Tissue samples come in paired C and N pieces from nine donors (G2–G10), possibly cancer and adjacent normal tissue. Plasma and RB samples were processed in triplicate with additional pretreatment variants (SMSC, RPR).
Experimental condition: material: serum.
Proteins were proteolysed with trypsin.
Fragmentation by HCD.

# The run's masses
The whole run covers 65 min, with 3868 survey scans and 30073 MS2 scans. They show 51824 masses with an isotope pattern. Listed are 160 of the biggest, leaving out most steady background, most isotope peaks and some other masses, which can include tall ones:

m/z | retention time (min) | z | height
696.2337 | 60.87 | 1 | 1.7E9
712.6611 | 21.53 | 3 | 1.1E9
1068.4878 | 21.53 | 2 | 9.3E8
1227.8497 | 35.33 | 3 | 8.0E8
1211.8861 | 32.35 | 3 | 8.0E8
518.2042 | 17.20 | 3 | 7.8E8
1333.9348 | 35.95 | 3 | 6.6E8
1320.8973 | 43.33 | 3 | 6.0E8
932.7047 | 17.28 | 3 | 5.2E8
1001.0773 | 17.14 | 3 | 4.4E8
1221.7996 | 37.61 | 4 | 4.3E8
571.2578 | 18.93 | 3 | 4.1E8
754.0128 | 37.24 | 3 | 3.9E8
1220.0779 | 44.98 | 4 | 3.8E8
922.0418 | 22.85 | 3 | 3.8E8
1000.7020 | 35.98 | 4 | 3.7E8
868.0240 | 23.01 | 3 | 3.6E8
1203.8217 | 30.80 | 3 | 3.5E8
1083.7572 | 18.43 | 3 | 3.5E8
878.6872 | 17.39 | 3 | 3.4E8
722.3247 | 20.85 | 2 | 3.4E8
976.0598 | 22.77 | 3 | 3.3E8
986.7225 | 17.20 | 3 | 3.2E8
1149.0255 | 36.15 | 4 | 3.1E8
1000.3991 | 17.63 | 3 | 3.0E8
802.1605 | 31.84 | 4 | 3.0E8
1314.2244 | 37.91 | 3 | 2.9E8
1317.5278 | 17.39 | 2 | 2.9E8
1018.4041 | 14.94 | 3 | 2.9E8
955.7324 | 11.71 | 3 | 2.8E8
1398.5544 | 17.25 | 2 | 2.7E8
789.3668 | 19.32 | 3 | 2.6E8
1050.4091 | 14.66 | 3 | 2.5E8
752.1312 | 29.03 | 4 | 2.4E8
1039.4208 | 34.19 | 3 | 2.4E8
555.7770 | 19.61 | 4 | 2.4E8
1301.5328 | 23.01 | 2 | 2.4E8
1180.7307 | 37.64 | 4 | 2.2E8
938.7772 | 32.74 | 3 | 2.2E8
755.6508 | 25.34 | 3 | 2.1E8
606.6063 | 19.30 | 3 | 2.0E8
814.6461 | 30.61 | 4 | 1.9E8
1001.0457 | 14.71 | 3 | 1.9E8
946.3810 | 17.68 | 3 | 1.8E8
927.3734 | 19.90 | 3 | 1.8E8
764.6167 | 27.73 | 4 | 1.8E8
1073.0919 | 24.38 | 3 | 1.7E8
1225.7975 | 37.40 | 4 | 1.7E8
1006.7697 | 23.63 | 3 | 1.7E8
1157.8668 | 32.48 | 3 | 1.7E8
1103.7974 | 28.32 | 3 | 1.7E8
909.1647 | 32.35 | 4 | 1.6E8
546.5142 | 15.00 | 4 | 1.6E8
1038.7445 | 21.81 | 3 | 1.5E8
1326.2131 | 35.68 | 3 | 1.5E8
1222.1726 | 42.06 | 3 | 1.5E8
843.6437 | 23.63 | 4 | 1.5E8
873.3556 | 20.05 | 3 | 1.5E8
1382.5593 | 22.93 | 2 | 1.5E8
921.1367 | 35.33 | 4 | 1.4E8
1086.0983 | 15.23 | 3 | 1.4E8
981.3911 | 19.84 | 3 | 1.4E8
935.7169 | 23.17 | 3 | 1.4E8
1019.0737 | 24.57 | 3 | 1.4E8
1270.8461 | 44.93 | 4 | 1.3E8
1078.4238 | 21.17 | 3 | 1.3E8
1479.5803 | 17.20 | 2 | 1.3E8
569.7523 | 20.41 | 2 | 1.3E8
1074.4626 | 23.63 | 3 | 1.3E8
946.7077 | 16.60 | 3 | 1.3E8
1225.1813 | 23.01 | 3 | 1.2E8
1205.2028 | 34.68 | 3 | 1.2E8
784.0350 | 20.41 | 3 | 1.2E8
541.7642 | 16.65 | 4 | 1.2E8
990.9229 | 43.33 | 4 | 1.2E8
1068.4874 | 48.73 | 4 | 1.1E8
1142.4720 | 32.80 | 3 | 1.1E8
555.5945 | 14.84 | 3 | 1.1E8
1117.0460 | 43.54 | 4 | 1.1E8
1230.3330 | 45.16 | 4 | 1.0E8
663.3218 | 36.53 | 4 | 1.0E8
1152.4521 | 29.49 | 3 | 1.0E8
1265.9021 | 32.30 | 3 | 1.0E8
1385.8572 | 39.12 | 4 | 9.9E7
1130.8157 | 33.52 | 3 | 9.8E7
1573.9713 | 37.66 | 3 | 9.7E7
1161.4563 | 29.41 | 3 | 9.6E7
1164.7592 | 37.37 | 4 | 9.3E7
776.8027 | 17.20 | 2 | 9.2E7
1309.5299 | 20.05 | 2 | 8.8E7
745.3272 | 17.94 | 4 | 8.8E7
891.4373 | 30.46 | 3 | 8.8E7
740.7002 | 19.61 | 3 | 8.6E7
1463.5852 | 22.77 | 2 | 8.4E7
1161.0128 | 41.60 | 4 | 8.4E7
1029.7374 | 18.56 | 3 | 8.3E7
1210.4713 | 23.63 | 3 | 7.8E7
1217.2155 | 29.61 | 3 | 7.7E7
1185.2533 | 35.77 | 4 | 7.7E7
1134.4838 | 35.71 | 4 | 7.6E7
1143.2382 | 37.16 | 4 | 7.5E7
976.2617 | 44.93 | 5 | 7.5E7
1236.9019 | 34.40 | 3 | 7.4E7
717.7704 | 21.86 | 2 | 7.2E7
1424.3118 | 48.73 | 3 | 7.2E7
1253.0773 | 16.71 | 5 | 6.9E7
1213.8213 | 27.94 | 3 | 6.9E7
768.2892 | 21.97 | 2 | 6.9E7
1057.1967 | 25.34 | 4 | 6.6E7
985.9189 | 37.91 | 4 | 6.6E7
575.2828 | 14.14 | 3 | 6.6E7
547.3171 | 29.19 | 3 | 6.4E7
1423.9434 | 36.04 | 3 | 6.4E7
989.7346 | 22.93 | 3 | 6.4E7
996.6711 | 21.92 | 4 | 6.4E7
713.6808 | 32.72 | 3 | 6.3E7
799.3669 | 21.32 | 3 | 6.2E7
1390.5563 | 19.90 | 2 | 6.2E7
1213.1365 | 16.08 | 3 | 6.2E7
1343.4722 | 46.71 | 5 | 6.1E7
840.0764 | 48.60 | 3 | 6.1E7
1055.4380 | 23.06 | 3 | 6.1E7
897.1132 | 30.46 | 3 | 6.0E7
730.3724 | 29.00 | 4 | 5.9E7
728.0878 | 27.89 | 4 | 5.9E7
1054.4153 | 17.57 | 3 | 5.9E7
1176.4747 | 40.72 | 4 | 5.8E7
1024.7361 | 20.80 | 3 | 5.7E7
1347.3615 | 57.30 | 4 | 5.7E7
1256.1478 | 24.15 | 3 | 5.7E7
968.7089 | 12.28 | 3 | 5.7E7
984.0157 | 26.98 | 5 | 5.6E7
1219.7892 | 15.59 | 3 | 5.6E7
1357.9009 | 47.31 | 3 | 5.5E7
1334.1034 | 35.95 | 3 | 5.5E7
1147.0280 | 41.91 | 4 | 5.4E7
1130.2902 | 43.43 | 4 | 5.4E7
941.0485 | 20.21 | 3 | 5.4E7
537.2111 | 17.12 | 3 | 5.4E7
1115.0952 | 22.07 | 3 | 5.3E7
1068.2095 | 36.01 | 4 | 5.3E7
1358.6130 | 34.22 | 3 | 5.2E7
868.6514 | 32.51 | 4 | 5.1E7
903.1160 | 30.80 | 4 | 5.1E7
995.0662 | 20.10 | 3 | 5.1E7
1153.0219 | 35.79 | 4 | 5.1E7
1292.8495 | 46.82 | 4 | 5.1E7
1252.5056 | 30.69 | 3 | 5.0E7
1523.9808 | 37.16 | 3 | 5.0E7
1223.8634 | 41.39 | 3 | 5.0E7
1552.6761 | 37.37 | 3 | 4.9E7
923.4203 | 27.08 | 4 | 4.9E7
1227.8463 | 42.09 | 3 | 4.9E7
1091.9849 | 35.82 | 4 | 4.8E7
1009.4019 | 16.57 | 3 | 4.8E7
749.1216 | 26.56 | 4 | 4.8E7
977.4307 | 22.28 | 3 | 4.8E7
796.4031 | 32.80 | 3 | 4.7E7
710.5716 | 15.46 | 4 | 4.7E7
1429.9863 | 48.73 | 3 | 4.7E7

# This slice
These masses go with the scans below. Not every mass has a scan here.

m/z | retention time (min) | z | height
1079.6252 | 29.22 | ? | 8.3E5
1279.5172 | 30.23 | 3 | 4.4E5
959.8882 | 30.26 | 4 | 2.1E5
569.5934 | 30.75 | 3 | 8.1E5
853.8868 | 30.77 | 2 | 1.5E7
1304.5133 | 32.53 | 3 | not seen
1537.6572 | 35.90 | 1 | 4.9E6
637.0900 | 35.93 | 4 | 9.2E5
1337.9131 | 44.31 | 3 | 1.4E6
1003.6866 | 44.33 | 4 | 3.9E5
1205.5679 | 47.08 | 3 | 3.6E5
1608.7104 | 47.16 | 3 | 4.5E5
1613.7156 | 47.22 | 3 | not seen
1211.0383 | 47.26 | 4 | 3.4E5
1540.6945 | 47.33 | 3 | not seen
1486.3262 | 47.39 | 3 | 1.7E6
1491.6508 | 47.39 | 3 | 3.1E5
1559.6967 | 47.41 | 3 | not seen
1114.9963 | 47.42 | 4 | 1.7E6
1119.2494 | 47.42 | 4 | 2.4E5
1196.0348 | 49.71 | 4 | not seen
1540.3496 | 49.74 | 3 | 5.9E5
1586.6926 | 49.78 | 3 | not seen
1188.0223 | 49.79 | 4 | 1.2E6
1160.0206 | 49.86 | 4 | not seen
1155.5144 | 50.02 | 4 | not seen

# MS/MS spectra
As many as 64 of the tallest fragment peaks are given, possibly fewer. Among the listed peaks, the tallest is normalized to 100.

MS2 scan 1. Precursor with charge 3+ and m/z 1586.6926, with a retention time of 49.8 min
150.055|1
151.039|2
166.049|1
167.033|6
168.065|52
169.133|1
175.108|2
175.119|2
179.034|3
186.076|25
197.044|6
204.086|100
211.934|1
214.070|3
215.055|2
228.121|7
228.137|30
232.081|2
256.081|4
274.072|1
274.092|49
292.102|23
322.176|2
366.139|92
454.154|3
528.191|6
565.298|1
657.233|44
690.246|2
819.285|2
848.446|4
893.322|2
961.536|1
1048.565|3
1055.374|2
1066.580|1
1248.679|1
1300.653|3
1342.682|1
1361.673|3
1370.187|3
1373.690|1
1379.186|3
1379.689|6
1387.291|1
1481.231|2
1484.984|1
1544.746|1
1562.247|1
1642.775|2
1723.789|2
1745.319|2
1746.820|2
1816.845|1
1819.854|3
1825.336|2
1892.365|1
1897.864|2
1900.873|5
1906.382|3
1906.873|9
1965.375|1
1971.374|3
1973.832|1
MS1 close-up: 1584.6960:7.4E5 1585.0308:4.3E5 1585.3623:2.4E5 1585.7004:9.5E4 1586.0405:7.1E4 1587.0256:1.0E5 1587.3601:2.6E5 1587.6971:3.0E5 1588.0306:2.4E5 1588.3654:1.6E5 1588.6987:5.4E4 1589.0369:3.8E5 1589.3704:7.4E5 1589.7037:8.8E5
Sequence: no confident match

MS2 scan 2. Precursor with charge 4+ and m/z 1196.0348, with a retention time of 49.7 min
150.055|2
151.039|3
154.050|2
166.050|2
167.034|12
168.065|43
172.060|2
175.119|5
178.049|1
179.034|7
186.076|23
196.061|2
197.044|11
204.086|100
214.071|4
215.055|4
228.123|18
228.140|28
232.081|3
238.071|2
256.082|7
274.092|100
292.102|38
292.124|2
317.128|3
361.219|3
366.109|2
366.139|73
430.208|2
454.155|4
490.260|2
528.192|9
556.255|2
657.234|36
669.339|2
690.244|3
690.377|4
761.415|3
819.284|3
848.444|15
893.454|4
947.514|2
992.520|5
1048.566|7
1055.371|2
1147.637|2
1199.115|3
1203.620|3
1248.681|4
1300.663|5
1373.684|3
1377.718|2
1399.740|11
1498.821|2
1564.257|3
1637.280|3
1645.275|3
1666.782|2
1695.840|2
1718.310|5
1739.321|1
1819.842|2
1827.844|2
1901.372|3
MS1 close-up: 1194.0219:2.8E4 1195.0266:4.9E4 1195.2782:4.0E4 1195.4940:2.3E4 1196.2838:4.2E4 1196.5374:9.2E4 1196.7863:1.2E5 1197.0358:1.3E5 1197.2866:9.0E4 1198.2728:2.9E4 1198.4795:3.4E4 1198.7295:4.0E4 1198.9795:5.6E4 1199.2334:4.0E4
Sequence: GC(cam)VLLSYLNETVTVSASLESVR with an N-glycan of about 2384 Da, composition not settled
Assignment confidence: 90%
Competing matches: none
Peak annotations:
mz,ion
175.119,y1
361.219,y3
490.260,y4
690.377,y6
761.415,y7
848.444,y8
947.514,y9
1048.566,y10
1147.637,y11
1248.681,y12
1377.718,y13
317.128,b3
430.208,b4
168.065,oxonium HexNAc-2H2O
186.076,oxonium HexNAc-H2O
204.086,oxonium HexNAc
274.092,oxonium NeuAc-H2O
292.102,oxonium NeuAc
366.139,oxonium HexHexNAc
528.192,oxonium Hex2HexNAc
657.234,oxonium HexHexNAcNeuAc
1199.115,Y0^2
1300.663,Y1^2
1373.684,Y1+Fuc^2
1564.257,Y4^2
1645.275,Y5^2

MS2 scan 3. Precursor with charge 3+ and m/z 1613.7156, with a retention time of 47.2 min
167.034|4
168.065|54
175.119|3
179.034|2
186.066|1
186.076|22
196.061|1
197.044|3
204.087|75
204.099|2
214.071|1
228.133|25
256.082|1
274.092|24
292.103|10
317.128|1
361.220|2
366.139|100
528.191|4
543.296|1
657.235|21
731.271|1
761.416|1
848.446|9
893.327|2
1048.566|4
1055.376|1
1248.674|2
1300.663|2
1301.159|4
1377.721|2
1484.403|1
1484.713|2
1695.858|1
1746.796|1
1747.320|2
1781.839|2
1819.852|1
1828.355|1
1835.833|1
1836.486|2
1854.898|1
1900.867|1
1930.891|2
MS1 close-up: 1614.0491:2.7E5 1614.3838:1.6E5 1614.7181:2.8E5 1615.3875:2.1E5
Sequence: no peptide assigned

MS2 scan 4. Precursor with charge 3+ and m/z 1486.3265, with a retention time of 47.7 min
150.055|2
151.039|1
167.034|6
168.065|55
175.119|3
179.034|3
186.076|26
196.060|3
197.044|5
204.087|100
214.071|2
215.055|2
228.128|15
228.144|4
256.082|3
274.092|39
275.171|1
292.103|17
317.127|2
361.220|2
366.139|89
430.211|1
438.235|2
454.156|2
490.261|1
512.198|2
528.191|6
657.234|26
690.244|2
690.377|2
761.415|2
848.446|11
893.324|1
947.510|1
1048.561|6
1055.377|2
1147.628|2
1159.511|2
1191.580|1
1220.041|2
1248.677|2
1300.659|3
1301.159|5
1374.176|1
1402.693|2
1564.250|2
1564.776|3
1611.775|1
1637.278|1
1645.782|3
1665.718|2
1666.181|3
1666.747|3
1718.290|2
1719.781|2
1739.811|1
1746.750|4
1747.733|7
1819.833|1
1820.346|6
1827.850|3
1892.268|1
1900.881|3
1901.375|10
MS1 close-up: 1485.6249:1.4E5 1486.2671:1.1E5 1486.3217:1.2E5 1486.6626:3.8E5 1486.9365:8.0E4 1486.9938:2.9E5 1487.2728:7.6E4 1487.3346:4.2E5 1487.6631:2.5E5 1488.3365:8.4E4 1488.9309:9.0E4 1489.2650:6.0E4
Sequence: GC(cam)VLLSYLN(HexNAc4Hex5Fuc1NeuAc1)ETVTVSASLESVR
Assignment confidence: 90%
Competing matches: none
Peak annotations:
mz,ion
175.119,y1
361.220,y3
490.261,y4
690.377,y6
761.415,y7
848.446,y8
947.510,y9
1048.561,y10
1147.628,y11
1248.677,y12
317.127,b3
430.211,b4
168.065,oxonium HexNAc-2H2O
186.076,oxonium HexNAc-H2O
204.087,oxonium HexNAc
274.092,oxonium NeuAc-H2O
292.103,oxonium NeuAc
366.139,oxonium HexHexNAc
512.198,oxonium HexHexNAcFuc
528.191,oxonium Hex2HexNAc
657.234,oxonium HexHexNAcNeuAc
1300.659,Y1^2
1564.250,Y4^2
1301.159,Y1^2 M+1

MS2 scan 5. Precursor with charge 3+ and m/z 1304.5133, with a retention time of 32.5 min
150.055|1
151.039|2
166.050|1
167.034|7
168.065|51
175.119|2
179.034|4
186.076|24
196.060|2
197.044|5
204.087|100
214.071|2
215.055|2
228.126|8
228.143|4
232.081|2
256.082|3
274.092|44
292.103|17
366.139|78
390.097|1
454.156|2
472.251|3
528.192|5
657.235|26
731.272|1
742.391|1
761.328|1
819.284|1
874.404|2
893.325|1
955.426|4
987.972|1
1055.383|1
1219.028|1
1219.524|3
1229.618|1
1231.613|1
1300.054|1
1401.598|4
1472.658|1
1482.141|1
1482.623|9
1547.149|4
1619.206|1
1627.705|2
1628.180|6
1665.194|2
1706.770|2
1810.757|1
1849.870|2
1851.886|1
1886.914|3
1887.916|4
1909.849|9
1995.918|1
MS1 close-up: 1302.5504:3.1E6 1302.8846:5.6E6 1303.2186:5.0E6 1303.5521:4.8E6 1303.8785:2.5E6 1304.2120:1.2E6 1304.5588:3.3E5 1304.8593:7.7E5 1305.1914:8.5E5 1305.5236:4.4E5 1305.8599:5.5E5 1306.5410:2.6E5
Sequence: LC(cam)MGSGLN(HexNAc4Hex5NeuAc2)LC(cam)EPNNK
Assignment confidence: 90%
Competing matches: none
Peak annotations:
mz,ion
472.251,y4
761.328,y6
874.404,y7
168.065,oxonium HexNAc-2H2O
186.076,oxonium HexNAc-H2O
204.087,oxonium HexNAc
274.092,oxonium NeuAc-H2O
292.103,oxonium NeuAc
366.139,oxonium HexHexNAc
528.192,oxonium Hex2HexNAc
657.235,oxonium HexHexNAcNeuAc
955.426,Y1^2
1219.028,Y4^2
1300.054,Y5^2
1706.770,Y0
1909.849,Y1
1219.524,Y4^2 M+1

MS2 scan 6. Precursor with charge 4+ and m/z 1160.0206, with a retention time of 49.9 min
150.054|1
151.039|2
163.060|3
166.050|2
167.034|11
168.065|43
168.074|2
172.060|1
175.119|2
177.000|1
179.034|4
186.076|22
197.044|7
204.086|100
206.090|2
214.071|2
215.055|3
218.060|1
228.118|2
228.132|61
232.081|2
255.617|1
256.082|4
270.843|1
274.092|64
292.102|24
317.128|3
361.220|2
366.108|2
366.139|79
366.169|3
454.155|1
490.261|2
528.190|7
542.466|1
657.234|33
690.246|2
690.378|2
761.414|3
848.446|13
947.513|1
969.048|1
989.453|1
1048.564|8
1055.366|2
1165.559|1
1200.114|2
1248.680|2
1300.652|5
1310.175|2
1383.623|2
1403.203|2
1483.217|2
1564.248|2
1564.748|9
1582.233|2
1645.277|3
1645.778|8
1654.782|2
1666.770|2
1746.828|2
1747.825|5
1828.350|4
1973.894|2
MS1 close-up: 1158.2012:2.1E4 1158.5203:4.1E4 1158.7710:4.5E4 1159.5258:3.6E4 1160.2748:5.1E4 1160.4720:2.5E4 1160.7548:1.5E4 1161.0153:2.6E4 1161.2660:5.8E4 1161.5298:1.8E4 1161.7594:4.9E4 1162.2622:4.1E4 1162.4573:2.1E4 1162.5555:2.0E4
Sequence: GC(cam)VLLSYLNETVTVSASLESVR plus an N-glycan near 2239 Da; its composition is open, taking the precursor as the M+1 isotope peak
Assignment confidence: 90%
Competing matches: none
Peak annotations:
mz,ion
175.119,y1
361.220,y3
490.261,y4
690.378,y6
761.414,y7
848.446,y8
947.513,y9
1048.564,y10
1248.680,y12
218.060,b2
317.128,b3
168.065,oxonium HexNAc-2H2O
186.076,oxonium HexNAc-H2O
204.086,oxonium HexNAc
366.139,oxonium HexHexNAc
528.190,oxonium Hex2HexNAc
1300.652,Y1^2
1483.217,Y3^2
1564.248,Y4^2
1645.277,Y5^2
228.132,internal LN
1645.778,Y5^2 M+1

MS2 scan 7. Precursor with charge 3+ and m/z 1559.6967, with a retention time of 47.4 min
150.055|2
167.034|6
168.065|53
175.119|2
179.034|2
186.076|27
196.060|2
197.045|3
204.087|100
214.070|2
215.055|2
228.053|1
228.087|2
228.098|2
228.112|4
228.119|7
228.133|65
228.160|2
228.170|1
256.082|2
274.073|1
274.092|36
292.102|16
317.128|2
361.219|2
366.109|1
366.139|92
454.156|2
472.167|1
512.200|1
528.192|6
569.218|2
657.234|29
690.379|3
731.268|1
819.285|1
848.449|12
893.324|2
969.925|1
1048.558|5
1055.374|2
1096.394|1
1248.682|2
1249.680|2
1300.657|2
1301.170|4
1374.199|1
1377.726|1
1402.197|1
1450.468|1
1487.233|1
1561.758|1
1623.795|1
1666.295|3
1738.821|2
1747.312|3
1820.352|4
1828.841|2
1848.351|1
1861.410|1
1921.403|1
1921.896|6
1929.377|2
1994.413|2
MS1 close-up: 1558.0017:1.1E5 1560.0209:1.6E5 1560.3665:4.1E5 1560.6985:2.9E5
Sequence: GC(cam)VLLSYLNETVTVSASLESVR carrying about 2280 Da of N-glycan of unsettled composition
Assignment confidence: 90%
Competing matches: none
Peak annotations:
mz,ion
175.119,y1
361.219,y3
690.379,y6
848.449,y8
1048.558,y10
1248.682,y12
1377.726,y13
317.128,b3
168.065,oxonium HexNAc-2H2O
186.076,oxonium HexNAc-H2O
204.087,oxonium HexNAc
366.139,oxonium HexHexNAc
512.200,oxonium HexHexNAcFuc
528.192,oxonium Hex2HexNAc
1300.657,Y1^2
1402.197,Y2^2
228.133,internal LN
1249.680,y12 M+1
1301.170,Y1^2 M+1

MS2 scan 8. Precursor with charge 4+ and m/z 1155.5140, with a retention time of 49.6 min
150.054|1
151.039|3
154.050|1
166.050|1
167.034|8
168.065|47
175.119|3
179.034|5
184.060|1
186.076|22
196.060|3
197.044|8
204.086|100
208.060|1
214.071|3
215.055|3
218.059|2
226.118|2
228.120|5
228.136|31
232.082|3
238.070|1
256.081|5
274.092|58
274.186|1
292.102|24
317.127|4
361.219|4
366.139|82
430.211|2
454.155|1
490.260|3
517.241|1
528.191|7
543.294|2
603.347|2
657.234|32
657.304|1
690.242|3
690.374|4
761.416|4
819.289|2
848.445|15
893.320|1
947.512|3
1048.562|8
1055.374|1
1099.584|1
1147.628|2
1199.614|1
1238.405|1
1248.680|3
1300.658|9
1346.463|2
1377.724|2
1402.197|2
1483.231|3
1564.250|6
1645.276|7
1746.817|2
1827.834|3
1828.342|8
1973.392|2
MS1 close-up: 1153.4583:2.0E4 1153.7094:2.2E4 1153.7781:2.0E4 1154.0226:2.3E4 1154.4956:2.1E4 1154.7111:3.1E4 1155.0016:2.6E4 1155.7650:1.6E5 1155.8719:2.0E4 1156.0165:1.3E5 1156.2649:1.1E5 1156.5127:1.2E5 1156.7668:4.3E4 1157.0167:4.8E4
Sequence: GC(cam)VLLSYLNETVTVSASLESVR with an N-glycan of about 2222 Da, composition not settled
Assignment confidence: 90%
Competing matches: none
Peak annotations:
mz,ion
175.119,y1
274.186,y2
361.219,y3
490.260,y4
603.347,y5
690.374,y6
761.416,y7
848.445,y8
947.512,y9
1048.562,y10
1147.628,y11
1248.680,y12
1377.724,y13
218.059,b2
317.127,b3
430.211,b4
543.294,b5
168.065,oxonium HexNAc-2H2O
186.076,oxonium HexNAc-H2O
204.086,oxonium HexNAc
274.092,oxonium NeuAc-H2O
292.102,oxonium NeuAc
366.139,oxonium HexHexNAc
528.191,oxonium Hex2HexNAc
657.234,oxonium HexHexNAcNeuAc
1300.658,Y1^2
1402.197,Y2^2
1483.231,Y3^2
1564.250,Y4^2
1645.276,Y5^2

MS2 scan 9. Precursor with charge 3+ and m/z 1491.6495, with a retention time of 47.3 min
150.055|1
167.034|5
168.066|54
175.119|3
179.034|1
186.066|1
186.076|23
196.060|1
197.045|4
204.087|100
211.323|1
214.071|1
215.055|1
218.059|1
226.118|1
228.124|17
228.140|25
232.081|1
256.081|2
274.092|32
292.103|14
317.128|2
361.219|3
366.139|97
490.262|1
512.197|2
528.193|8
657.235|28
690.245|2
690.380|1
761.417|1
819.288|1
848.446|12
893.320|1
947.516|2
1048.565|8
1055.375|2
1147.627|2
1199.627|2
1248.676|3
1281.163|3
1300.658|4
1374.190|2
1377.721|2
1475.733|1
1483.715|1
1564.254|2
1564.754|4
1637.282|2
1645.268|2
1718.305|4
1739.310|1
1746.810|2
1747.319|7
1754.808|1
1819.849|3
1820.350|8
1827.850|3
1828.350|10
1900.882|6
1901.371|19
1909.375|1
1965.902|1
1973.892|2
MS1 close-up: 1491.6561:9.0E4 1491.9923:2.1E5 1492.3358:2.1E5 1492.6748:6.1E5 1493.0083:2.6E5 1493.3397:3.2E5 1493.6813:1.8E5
Sequence: GC(cam)VLLSYLNETVTVSASLESVR, glycosylated (about 2076 Da of glycan, composition uncertain)
Assignment confidence: 90%
Competing matches: none
Peak annotations:
mz,ion
175.119,y1
361.219,y3
490.262,y4
690.380,y6
761.417,y7
848.446,y8
947.516,y9
1048.565,y10
1147.627,y11
1248.676,y12
1377.721,y13
218.059,b2
317.128,b3
168.066,oxonium HexNAc-2H2O
186.076,oxonium HexNAc-H2O
204.087,oxonium HexNAc
274.092,oxonium NeuAc-H2O
292.103,oxonium NeuAc
366.139,oxonium HexHexNAc
528.193,oxonium Hex2HexNAc
657.235,oxonium HexHexNAcNeuAc
1300.658,Y1^2
1564.254,Y4^2
1645.268,Y5^2
1564.754,Y4^2 M+1

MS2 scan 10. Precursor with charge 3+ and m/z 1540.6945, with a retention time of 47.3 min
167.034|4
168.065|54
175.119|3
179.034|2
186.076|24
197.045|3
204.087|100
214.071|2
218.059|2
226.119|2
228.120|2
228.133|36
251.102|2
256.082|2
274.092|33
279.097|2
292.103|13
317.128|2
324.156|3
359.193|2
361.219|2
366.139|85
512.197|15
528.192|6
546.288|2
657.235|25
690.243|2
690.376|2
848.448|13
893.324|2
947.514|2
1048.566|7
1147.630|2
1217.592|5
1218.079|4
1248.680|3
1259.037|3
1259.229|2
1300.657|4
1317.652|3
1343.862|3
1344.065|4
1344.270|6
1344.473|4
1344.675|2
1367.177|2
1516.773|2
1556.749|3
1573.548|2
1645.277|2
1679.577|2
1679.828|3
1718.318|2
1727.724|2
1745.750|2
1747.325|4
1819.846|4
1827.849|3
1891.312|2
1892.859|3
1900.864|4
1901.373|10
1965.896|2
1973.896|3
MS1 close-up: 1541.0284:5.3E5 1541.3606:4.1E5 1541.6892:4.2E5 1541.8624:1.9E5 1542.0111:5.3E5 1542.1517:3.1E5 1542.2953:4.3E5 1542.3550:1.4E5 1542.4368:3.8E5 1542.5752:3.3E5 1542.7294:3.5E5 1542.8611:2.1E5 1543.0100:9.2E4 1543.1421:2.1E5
Sequence: GC(cam)VLLSYLNETVTVSASLESVR carrying about 2223 Da of N-glycan of unsettled composition
Assignment confidence: 90%
Competing matches: none
Peak annotations:
mz,ion
175.119,y1
361.219,y3
690.376,y6
848.448,y8
947.514,y9
1048.566,y10
1147.630,y11
1248.680,y12
218.059,b2
317.128,b3
168.065,oxonium HexNAc-2H2O
186.076,oxonium HexNAc-H2O
204.087,oxonium HexNAc
366.139,oxonium HexHexNAc
512.197,oxonium HexHexNAcFuc
528.192,oxonium Hex2HexNAc
1300.657,Y1^2
1645.277,Y5^2
228.133,internal LN
251.102,internal SY
359.193,internal TVSA

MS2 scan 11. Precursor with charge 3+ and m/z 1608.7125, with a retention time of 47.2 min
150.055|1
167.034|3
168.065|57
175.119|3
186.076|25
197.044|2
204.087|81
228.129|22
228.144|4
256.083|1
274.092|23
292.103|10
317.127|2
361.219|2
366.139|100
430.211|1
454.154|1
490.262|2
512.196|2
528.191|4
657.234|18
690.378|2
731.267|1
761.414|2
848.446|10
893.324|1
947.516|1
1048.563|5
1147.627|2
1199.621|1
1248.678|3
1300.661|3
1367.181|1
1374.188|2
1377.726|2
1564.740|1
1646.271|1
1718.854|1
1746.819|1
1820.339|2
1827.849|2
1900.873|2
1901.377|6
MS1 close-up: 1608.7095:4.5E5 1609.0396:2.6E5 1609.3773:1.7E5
Sequence: no reliable match

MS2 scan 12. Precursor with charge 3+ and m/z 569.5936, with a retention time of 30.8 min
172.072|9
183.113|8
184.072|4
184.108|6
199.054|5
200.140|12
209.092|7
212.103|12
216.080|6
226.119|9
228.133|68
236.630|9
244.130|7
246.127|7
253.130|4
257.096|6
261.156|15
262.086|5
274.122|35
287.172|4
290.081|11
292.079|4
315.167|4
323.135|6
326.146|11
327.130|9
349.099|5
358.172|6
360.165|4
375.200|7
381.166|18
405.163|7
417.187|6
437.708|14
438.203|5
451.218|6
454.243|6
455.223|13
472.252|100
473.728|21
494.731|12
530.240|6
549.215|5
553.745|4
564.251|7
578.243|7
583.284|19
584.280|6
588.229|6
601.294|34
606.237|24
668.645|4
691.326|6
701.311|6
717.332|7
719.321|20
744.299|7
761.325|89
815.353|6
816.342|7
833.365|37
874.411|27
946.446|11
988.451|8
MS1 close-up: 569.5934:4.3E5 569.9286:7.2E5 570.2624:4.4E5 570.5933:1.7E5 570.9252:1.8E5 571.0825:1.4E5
Sequence: LC(cam)MGSGLNLC(cam)EPNNK
Assignment confidence: 99%
Competing matches: none
Peak annotations:
mz,ion
261.156,y2
375.200,y3
472.252,y4
236.630,y4^2
601.294,y5
761.325,y6
381.166,y6^2
874.411,y7
437.708,y7^2
988.451,y8
494.731,y8^2
717.332,y13^2
274.122,b2
405.163,b3
549.215,b5
606.237,b6
719.321,b7
833.365,b8
946.446,b9
244.130,y2-NH3
358.172,y3-NH3
454.243,y4-H2O
455.223,y4-NH3
583.284,y5-H2O
744.299,y6-NH3
588.229,b6-H2O
701.311,b7-H2O
815.353,b8-H2O
816.342,b8-NH3
246.127,a2
578.243,a6
691.326,a7
184.108,internal PN-CO
200.140,internal LN-CO
212.103,internal PN
228.133,internal LN
262.086,internal C(cam)E-CO
290.081,internal C(cam)E
292.079,internal C(cam)M
315.167,internal GSGL
326.146,internal PNN
349.099,internal C(cam)MG

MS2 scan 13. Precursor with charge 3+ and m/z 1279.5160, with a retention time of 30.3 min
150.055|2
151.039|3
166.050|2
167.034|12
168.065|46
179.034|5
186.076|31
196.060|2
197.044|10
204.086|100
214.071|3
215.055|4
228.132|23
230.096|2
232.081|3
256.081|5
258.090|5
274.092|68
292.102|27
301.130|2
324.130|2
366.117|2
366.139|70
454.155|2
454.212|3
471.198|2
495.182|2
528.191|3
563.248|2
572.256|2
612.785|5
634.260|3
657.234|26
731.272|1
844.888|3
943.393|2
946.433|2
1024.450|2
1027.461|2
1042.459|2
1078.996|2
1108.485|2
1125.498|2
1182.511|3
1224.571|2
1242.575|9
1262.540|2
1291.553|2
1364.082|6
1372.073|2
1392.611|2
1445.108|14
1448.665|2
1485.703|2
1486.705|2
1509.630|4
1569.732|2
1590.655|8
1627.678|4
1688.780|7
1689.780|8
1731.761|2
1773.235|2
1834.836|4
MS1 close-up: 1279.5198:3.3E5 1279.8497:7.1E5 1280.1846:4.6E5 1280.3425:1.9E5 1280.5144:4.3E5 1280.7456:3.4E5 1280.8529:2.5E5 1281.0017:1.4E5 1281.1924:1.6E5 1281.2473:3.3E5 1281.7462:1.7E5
Sequence: EGHFYYN(HexNAc4Hex5Fuc1NeuAc2)ISEVK
Assignment confidence: 90%
Competing matches: none
Peak annotations:
mz,ion
324.130,b3
471.198,b4
634.260,b5
1024.450,b8
168.065,oxonium HexNAc-2H2O
186.076,oxonium HexNAc-H2O
204.086,oxonium HexNAc
274.092,oxonium NeuAc-H2O
292.102,oxonium NeuAc
366.139,oxonium HexHexNAc
528.191,oxonium Hex2HexNAc
657.234,oxonium HexHexNAcNeuAc
844.888,Y1^2
946.433,Y2^2
1027.461,Y3^2
1108.485,Y4^2
1485.703,Y0
1688.780,Y1
1834.836,Y1+Fuc
228.132,internal NI
1486.705,Y0 M+1
1689.780,Y1 M+1

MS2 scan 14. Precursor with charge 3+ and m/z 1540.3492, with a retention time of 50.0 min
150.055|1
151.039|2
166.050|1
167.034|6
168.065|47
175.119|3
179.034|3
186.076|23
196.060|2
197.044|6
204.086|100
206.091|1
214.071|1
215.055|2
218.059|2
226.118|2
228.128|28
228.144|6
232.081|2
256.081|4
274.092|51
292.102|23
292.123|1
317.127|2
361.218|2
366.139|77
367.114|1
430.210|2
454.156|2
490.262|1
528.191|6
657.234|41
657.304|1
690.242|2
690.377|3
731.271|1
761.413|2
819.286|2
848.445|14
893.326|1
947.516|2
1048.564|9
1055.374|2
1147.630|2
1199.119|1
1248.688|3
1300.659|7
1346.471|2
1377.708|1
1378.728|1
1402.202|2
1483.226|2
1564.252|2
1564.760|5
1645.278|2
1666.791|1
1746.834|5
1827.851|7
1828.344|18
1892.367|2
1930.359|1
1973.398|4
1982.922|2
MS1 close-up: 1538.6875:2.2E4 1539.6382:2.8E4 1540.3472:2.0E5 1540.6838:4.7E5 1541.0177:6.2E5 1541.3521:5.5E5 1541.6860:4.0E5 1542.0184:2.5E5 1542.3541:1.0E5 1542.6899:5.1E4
Sequence: GC(cam)VLLSYLNETVTVSASLESVR plus an N-glycan near 2222 Da; its composition is open
Assignment confidence: 90%
Competing matches: none
Peak annotations:
mz,ion
175.119,y1
361.218,y3
490.262,y4
690.377,y6
761.413,y7
848.445,y8
947.516,y9
1048.564,y10
1147.630,y11
1248.688,y12
1377.708,y13
218.059,b2
317.127,b3
430.210,b4
168.065,oxonium HexNAc-2H2O
186.076,oxonium HexNAc-H2O
204.086,oxonium HexNAc
274.092,oxonium NeuAc-H2O
292.102,oxonium NeuAc
366.139,oxonium HexHexNAc
528.191,oxonium Hex2HexNAc
657.234,oxonium HexHexNAcNeuAc
1199.119,Y0^2
1300.659,Y1^2
1402.202,Y2^2
1483.226,Y3^2
1564.252,Y4^2
1645.278,Y5^2
1564.760,Y4^2 M+1

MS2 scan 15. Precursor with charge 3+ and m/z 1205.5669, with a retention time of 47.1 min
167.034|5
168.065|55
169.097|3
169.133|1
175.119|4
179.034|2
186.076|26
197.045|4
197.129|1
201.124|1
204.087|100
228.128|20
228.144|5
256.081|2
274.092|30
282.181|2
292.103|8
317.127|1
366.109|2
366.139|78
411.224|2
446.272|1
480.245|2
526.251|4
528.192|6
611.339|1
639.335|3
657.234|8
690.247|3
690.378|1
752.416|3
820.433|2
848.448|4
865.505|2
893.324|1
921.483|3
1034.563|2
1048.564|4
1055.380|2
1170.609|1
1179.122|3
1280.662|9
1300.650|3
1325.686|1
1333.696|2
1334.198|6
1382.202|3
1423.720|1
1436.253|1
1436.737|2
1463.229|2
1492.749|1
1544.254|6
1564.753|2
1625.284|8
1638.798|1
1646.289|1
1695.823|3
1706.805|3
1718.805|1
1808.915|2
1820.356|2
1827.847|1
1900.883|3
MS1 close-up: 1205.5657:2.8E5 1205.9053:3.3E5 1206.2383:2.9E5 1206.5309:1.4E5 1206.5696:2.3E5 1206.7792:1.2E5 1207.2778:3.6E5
Sequence: none found

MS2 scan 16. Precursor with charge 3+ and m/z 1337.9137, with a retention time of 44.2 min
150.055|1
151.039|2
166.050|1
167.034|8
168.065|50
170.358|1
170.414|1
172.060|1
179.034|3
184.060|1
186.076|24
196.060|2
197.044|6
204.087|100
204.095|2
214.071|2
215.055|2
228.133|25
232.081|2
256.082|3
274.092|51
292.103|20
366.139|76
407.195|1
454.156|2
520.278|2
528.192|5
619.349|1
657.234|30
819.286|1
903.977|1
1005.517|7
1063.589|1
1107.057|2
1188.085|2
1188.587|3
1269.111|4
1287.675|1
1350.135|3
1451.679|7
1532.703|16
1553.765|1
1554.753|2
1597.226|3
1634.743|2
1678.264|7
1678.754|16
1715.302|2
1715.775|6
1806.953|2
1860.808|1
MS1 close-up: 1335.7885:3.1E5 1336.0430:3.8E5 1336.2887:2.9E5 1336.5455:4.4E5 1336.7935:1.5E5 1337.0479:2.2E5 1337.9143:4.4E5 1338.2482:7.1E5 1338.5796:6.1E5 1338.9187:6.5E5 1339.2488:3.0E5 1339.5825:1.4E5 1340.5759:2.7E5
Sequence: LPYQGN(HexNAc4Hex5NeuAc2)ATMLVVLMEK
Assignment confidence: 90%
Competing matches: none
Peak annotations:
mz,ion
407.195,y3
520.278,y4
619.349,y5
1063.589,y9
1287.675,b12
168.065,oxonium HexNAc-2H2O
186.076,oxonium HexNAc-H2O
204.087,oxonium HexNAc
274.092,oxonium NeuAc-H2O
292.103,oxonium NeuAc
366.139,oxonium HexHexNAc
528.192,oxonium Hex2HexNAc
657.234,oxonium HexHexNAcNeuAc
903.977,Y0^2
1005.517,Y1^2
1107.057,Y2^2
1188.085,Y3^2
1269.111,Y4^2
1350.135,Y5^2
1806.953,Y0
1188.587,Y3^2 M+1

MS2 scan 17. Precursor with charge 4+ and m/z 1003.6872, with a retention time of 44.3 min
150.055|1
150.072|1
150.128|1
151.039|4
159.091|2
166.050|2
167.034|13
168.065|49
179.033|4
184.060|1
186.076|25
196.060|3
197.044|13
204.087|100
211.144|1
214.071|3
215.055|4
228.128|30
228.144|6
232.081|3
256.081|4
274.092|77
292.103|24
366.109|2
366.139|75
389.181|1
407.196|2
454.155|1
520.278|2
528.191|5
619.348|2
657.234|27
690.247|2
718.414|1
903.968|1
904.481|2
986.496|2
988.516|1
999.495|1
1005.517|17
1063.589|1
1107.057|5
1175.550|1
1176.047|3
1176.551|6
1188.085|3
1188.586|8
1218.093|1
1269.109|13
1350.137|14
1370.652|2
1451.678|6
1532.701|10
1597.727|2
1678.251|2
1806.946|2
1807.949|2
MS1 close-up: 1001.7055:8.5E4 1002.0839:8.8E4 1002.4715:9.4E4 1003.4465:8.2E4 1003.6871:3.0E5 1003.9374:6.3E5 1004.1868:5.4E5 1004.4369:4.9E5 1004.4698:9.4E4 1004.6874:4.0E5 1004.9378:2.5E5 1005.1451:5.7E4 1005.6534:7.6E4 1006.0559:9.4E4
Sequence: LPYQGN(HexNAc4Hex5NeuAc2)ATMLVVLMEK
Assignment confidence: 90%
Competing matches: none
Peak annotations:
mz,ion
407.196,y3
520.278,y4
619.348,y5
718.414,y6
1063.589,y9
211.144,b2
389.181,y3-H2O
168.065,oxonium HexNAc-2H2O
186.076,oxonium HexNAc-H2O
204.087,oxonium HexNAc
274.092,oxonium NeuAc-H2O
292.103,oxonium NeuAc
366.139,oxonium HexHexNAc
528.191,oxonium Hex2HexNAc
657.234,oxonium HexHexNAcNeuAc
903.968,Y0^2
1005.517,Y1^2
1107.057,Y2^2
1188.085,Y3^2
1269.109,Y4^2
1350.137,Y5^2
1806.946,Y0
1188.586,Y3^2 M+1
1807.949,Y0 M+1

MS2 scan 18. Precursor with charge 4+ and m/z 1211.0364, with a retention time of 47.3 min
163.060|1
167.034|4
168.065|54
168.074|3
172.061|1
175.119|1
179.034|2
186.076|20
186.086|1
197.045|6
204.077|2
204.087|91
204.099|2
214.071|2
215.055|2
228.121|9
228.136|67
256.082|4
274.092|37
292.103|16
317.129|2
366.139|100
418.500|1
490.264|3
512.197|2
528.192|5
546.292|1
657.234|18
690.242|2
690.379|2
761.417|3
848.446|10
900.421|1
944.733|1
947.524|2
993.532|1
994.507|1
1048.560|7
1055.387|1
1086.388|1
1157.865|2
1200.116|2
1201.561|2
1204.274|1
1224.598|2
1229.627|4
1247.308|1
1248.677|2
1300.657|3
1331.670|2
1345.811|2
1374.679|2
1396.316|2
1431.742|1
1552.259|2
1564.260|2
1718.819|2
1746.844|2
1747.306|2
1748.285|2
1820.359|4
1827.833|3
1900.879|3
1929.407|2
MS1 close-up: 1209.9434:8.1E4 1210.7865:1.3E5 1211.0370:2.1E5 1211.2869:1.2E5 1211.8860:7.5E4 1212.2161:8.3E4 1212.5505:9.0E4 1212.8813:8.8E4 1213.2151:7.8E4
Sequence: GC(cam)VLLSYLNETVTVSASLESVR plus an N-glycan near 2442 Da; its composition is open, taking the precursor as the M+2 isotope peak
Assignment confidence: 90%
Competing matches: none
Peak annotations:
mz,ion
175.119,y1
490.264,y4
690.379,y6
761.417,y7
848.446,y8
947.524,y9
1048.560,y10
1248.677,y12
317.129,b3
1331.670,b12-H2O
168.065,oxonium HexNAc-2H2O
186.076,oxonium HexNAc-H2O
204.087,oxonium HexNAc
366.139,oxonium HexHexNAc
512.197,oxonium HexHexNAcFuc
528.192,oxonium Hex2HexNAc
1300.657,Y1^2
1564.260,Y4^2
228.136,internal LN

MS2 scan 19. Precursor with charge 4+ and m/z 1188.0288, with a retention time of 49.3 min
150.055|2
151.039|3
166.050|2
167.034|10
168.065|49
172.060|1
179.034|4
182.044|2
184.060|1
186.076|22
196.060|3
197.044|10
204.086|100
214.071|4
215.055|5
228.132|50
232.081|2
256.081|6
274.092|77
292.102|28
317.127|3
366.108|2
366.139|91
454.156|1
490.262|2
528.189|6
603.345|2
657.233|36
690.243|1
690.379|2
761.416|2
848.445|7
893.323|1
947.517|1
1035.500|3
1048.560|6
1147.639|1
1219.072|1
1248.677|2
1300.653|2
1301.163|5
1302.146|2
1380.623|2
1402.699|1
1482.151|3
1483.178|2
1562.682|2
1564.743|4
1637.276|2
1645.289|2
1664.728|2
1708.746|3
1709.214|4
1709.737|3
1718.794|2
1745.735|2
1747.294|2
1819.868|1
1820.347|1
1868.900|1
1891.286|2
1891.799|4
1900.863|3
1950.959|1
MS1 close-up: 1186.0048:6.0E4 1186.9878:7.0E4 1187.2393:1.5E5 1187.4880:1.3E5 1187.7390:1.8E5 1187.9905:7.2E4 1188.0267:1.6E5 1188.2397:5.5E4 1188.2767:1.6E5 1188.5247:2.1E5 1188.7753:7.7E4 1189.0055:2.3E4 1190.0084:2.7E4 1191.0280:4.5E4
Sequence: GC(cam)VLLSYLNETVTVSASLESVR, glycosylated (about 2352 Da of glycan, composition uncertain)
Assignment confidence: 90%
Competing matches: none
Peak annotations:
mz,ion
490.262,y4
603.345,y5
690.379,y6
761.416,y7
848.445,y8
947.517,y9
1048.560,y10
1147.639,y11
1248.677,y12
317.127,b3
168.065,oxonium HexNAc-2H2O
186.076,oxonium HexNAc-H2O
204.086,oxonium HexNAc
274.092,oxonium NeuAc-H2O
292.102,oxonium NeuAc
366.139,oxonium HexHexNAc
528.189,oxonium Hex2HexNAc
657.233,oxonium HexHexNAcNeuAc
1300.653,Y1^2
1645.289,Y5^2
228.132,internal LN

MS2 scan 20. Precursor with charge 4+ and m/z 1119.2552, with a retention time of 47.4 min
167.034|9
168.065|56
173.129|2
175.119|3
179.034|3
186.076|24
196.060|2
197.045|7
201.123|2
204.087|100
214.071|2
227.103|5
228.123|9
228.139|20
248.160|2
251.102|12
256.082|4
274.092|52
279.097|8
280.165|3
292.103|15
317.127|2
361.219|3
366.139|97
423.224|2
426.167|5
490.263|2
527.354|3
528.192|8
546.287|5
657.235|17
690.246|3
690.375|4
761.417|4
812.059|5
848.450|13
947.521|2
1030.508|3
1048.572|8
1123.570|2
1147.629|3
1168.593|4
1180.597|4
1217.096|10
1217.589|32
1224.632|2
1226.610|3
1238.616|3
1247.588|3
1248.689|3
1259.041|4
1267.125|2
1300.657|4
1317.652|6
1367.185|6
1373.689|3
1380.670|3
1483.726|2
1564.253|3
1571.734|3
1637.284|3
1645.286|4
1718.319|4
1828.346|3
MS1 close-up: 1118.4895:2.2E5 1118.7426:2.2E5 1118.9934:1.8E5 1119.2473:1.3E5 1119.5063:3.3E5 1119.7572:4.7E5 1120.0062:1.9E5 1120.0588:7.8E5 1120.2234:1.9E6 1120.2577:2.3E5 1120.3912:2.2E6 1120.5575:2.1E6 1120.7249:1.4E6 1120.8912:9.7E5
Sequence: GC(cam)VLLSYLNETVTVSASLESVR carrying about 2077 Da of N-glycan of unsettled composition
Assignment confidence: 90%
Competing matches: none
Peak annotations:
mz,ion
175.119,y1
361.219,y3
490.263,y4
690.375,y6
761.417,y7
848.450,y8
947.521,y9
1048.572,y10
1147.629,y11
1248.689,y12
317.127,b3
168.065,oxonium HexNAc-2H2O
186.076,oxonium HexNAc-H2O
204.087,oxonium HexNAc
366.139,oxonium HexHexNAc
528.192,oxonium Hex2HexNAc
1300.657,Y1^2
1373.689,Y1+Fuc^2
1564.253,Y4^2
1645.286,Y5^2
173.129,internal LS-CO
201.123,internal LS
251.102,internal SY

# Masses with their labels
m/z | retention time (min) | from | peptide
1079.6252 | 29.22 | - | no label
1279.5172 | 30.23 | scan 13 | EGHFYYN(HexNAc4Hex5Fuc1NeuAc2)ISEVK
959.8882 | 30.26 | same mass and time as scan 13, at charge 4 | EGHFYYN(HexNAc4Hex5Fuc1NeuAc2)ISEVK
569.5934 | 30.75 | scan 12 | LC(cam)MGSGLNLC(cam)EPNNK
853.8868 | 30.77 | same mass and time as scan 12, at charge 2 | LC(cam)MGSGLNLC(cam)EPNNK
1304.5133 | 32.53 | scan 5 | LC(cam)MGSGLN(HexNAc4Hex5NeuAc2)LC(cam)EPNNK
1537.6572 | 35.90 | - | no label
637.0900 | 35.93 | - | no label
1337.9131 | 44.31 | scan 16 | LPYQGN(HexNAc4Hex5NeuAc2)ATMLVVLMEK
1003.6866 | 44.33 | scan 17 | LPYQGN(HexNAc4Hex5NeuAc2)ATMLVVLMEK
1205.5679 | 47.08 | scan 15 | no label
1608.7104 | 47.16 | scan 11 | no label
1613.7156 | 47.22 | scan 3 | no label
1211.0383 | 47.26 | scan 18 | GC(cam)VLLSYLNETVTVSASLESVR plus an N-glycan near 2442 Da; its composition is open, taking the precursor as the M+2 isotope peak
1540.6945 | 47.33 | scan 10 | GC(cam)VLLSYLNETVTVSASLESVR carrying about 2223 Da of N-glycan of unsettled composition
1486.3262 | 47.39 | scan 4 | GC(cam)VLLSYLN(HexNAc4Hex5Fuc1NeuAc1)ETVTVSASLESVR
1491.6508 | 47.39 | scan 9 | GC(cam)VLLSYLNETVTVSASLESVR plus an N-glycan near 2076 Da; its composition is open
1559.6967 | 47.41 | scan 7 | GC(cam)VLLSYLNETVTVSASLESVR with an N-glycan of about 2280 Da, composition not settled
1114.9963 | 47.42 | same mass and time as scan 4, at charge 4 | GC(cam)VLLSYLN(HexNAc4Hex5Fuc1NeuAc1)ETVTVSASLESVR
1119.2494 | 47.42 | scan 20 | GC(cam)VLLSYLNETVTVSASLESVR with an N-glycan of about 2077 Da, composition not settled
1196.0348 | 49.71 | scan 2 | GC(cam)VLLSYLNETVTVSASLESVR with an N-glycan of about 2384 Da, composition not settled
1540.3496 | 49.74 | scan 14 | GC(cam)VLLSYLNETVTVSASLESVR carrying about 2222 Da of N-glycan of unsettled composition
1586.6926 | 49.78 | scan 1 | no label
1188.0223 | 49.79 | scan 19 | GC(cam)VLLSYLNETVTVSASLESVR with an N-glycan of about 2352 Da, composition not settled
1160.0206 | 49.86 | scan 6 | GC(cam)VLLSYLNETVTVSASLESVR plus an N-glycan near 2239 Da; its composition is open, taking the precursor as the M+1 isotope peak
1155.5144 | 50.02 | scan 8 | GC(cam)VLLSYLNETVTVSASLESVR, glycosylated (about 2222 Da of glycan, composition uncertain)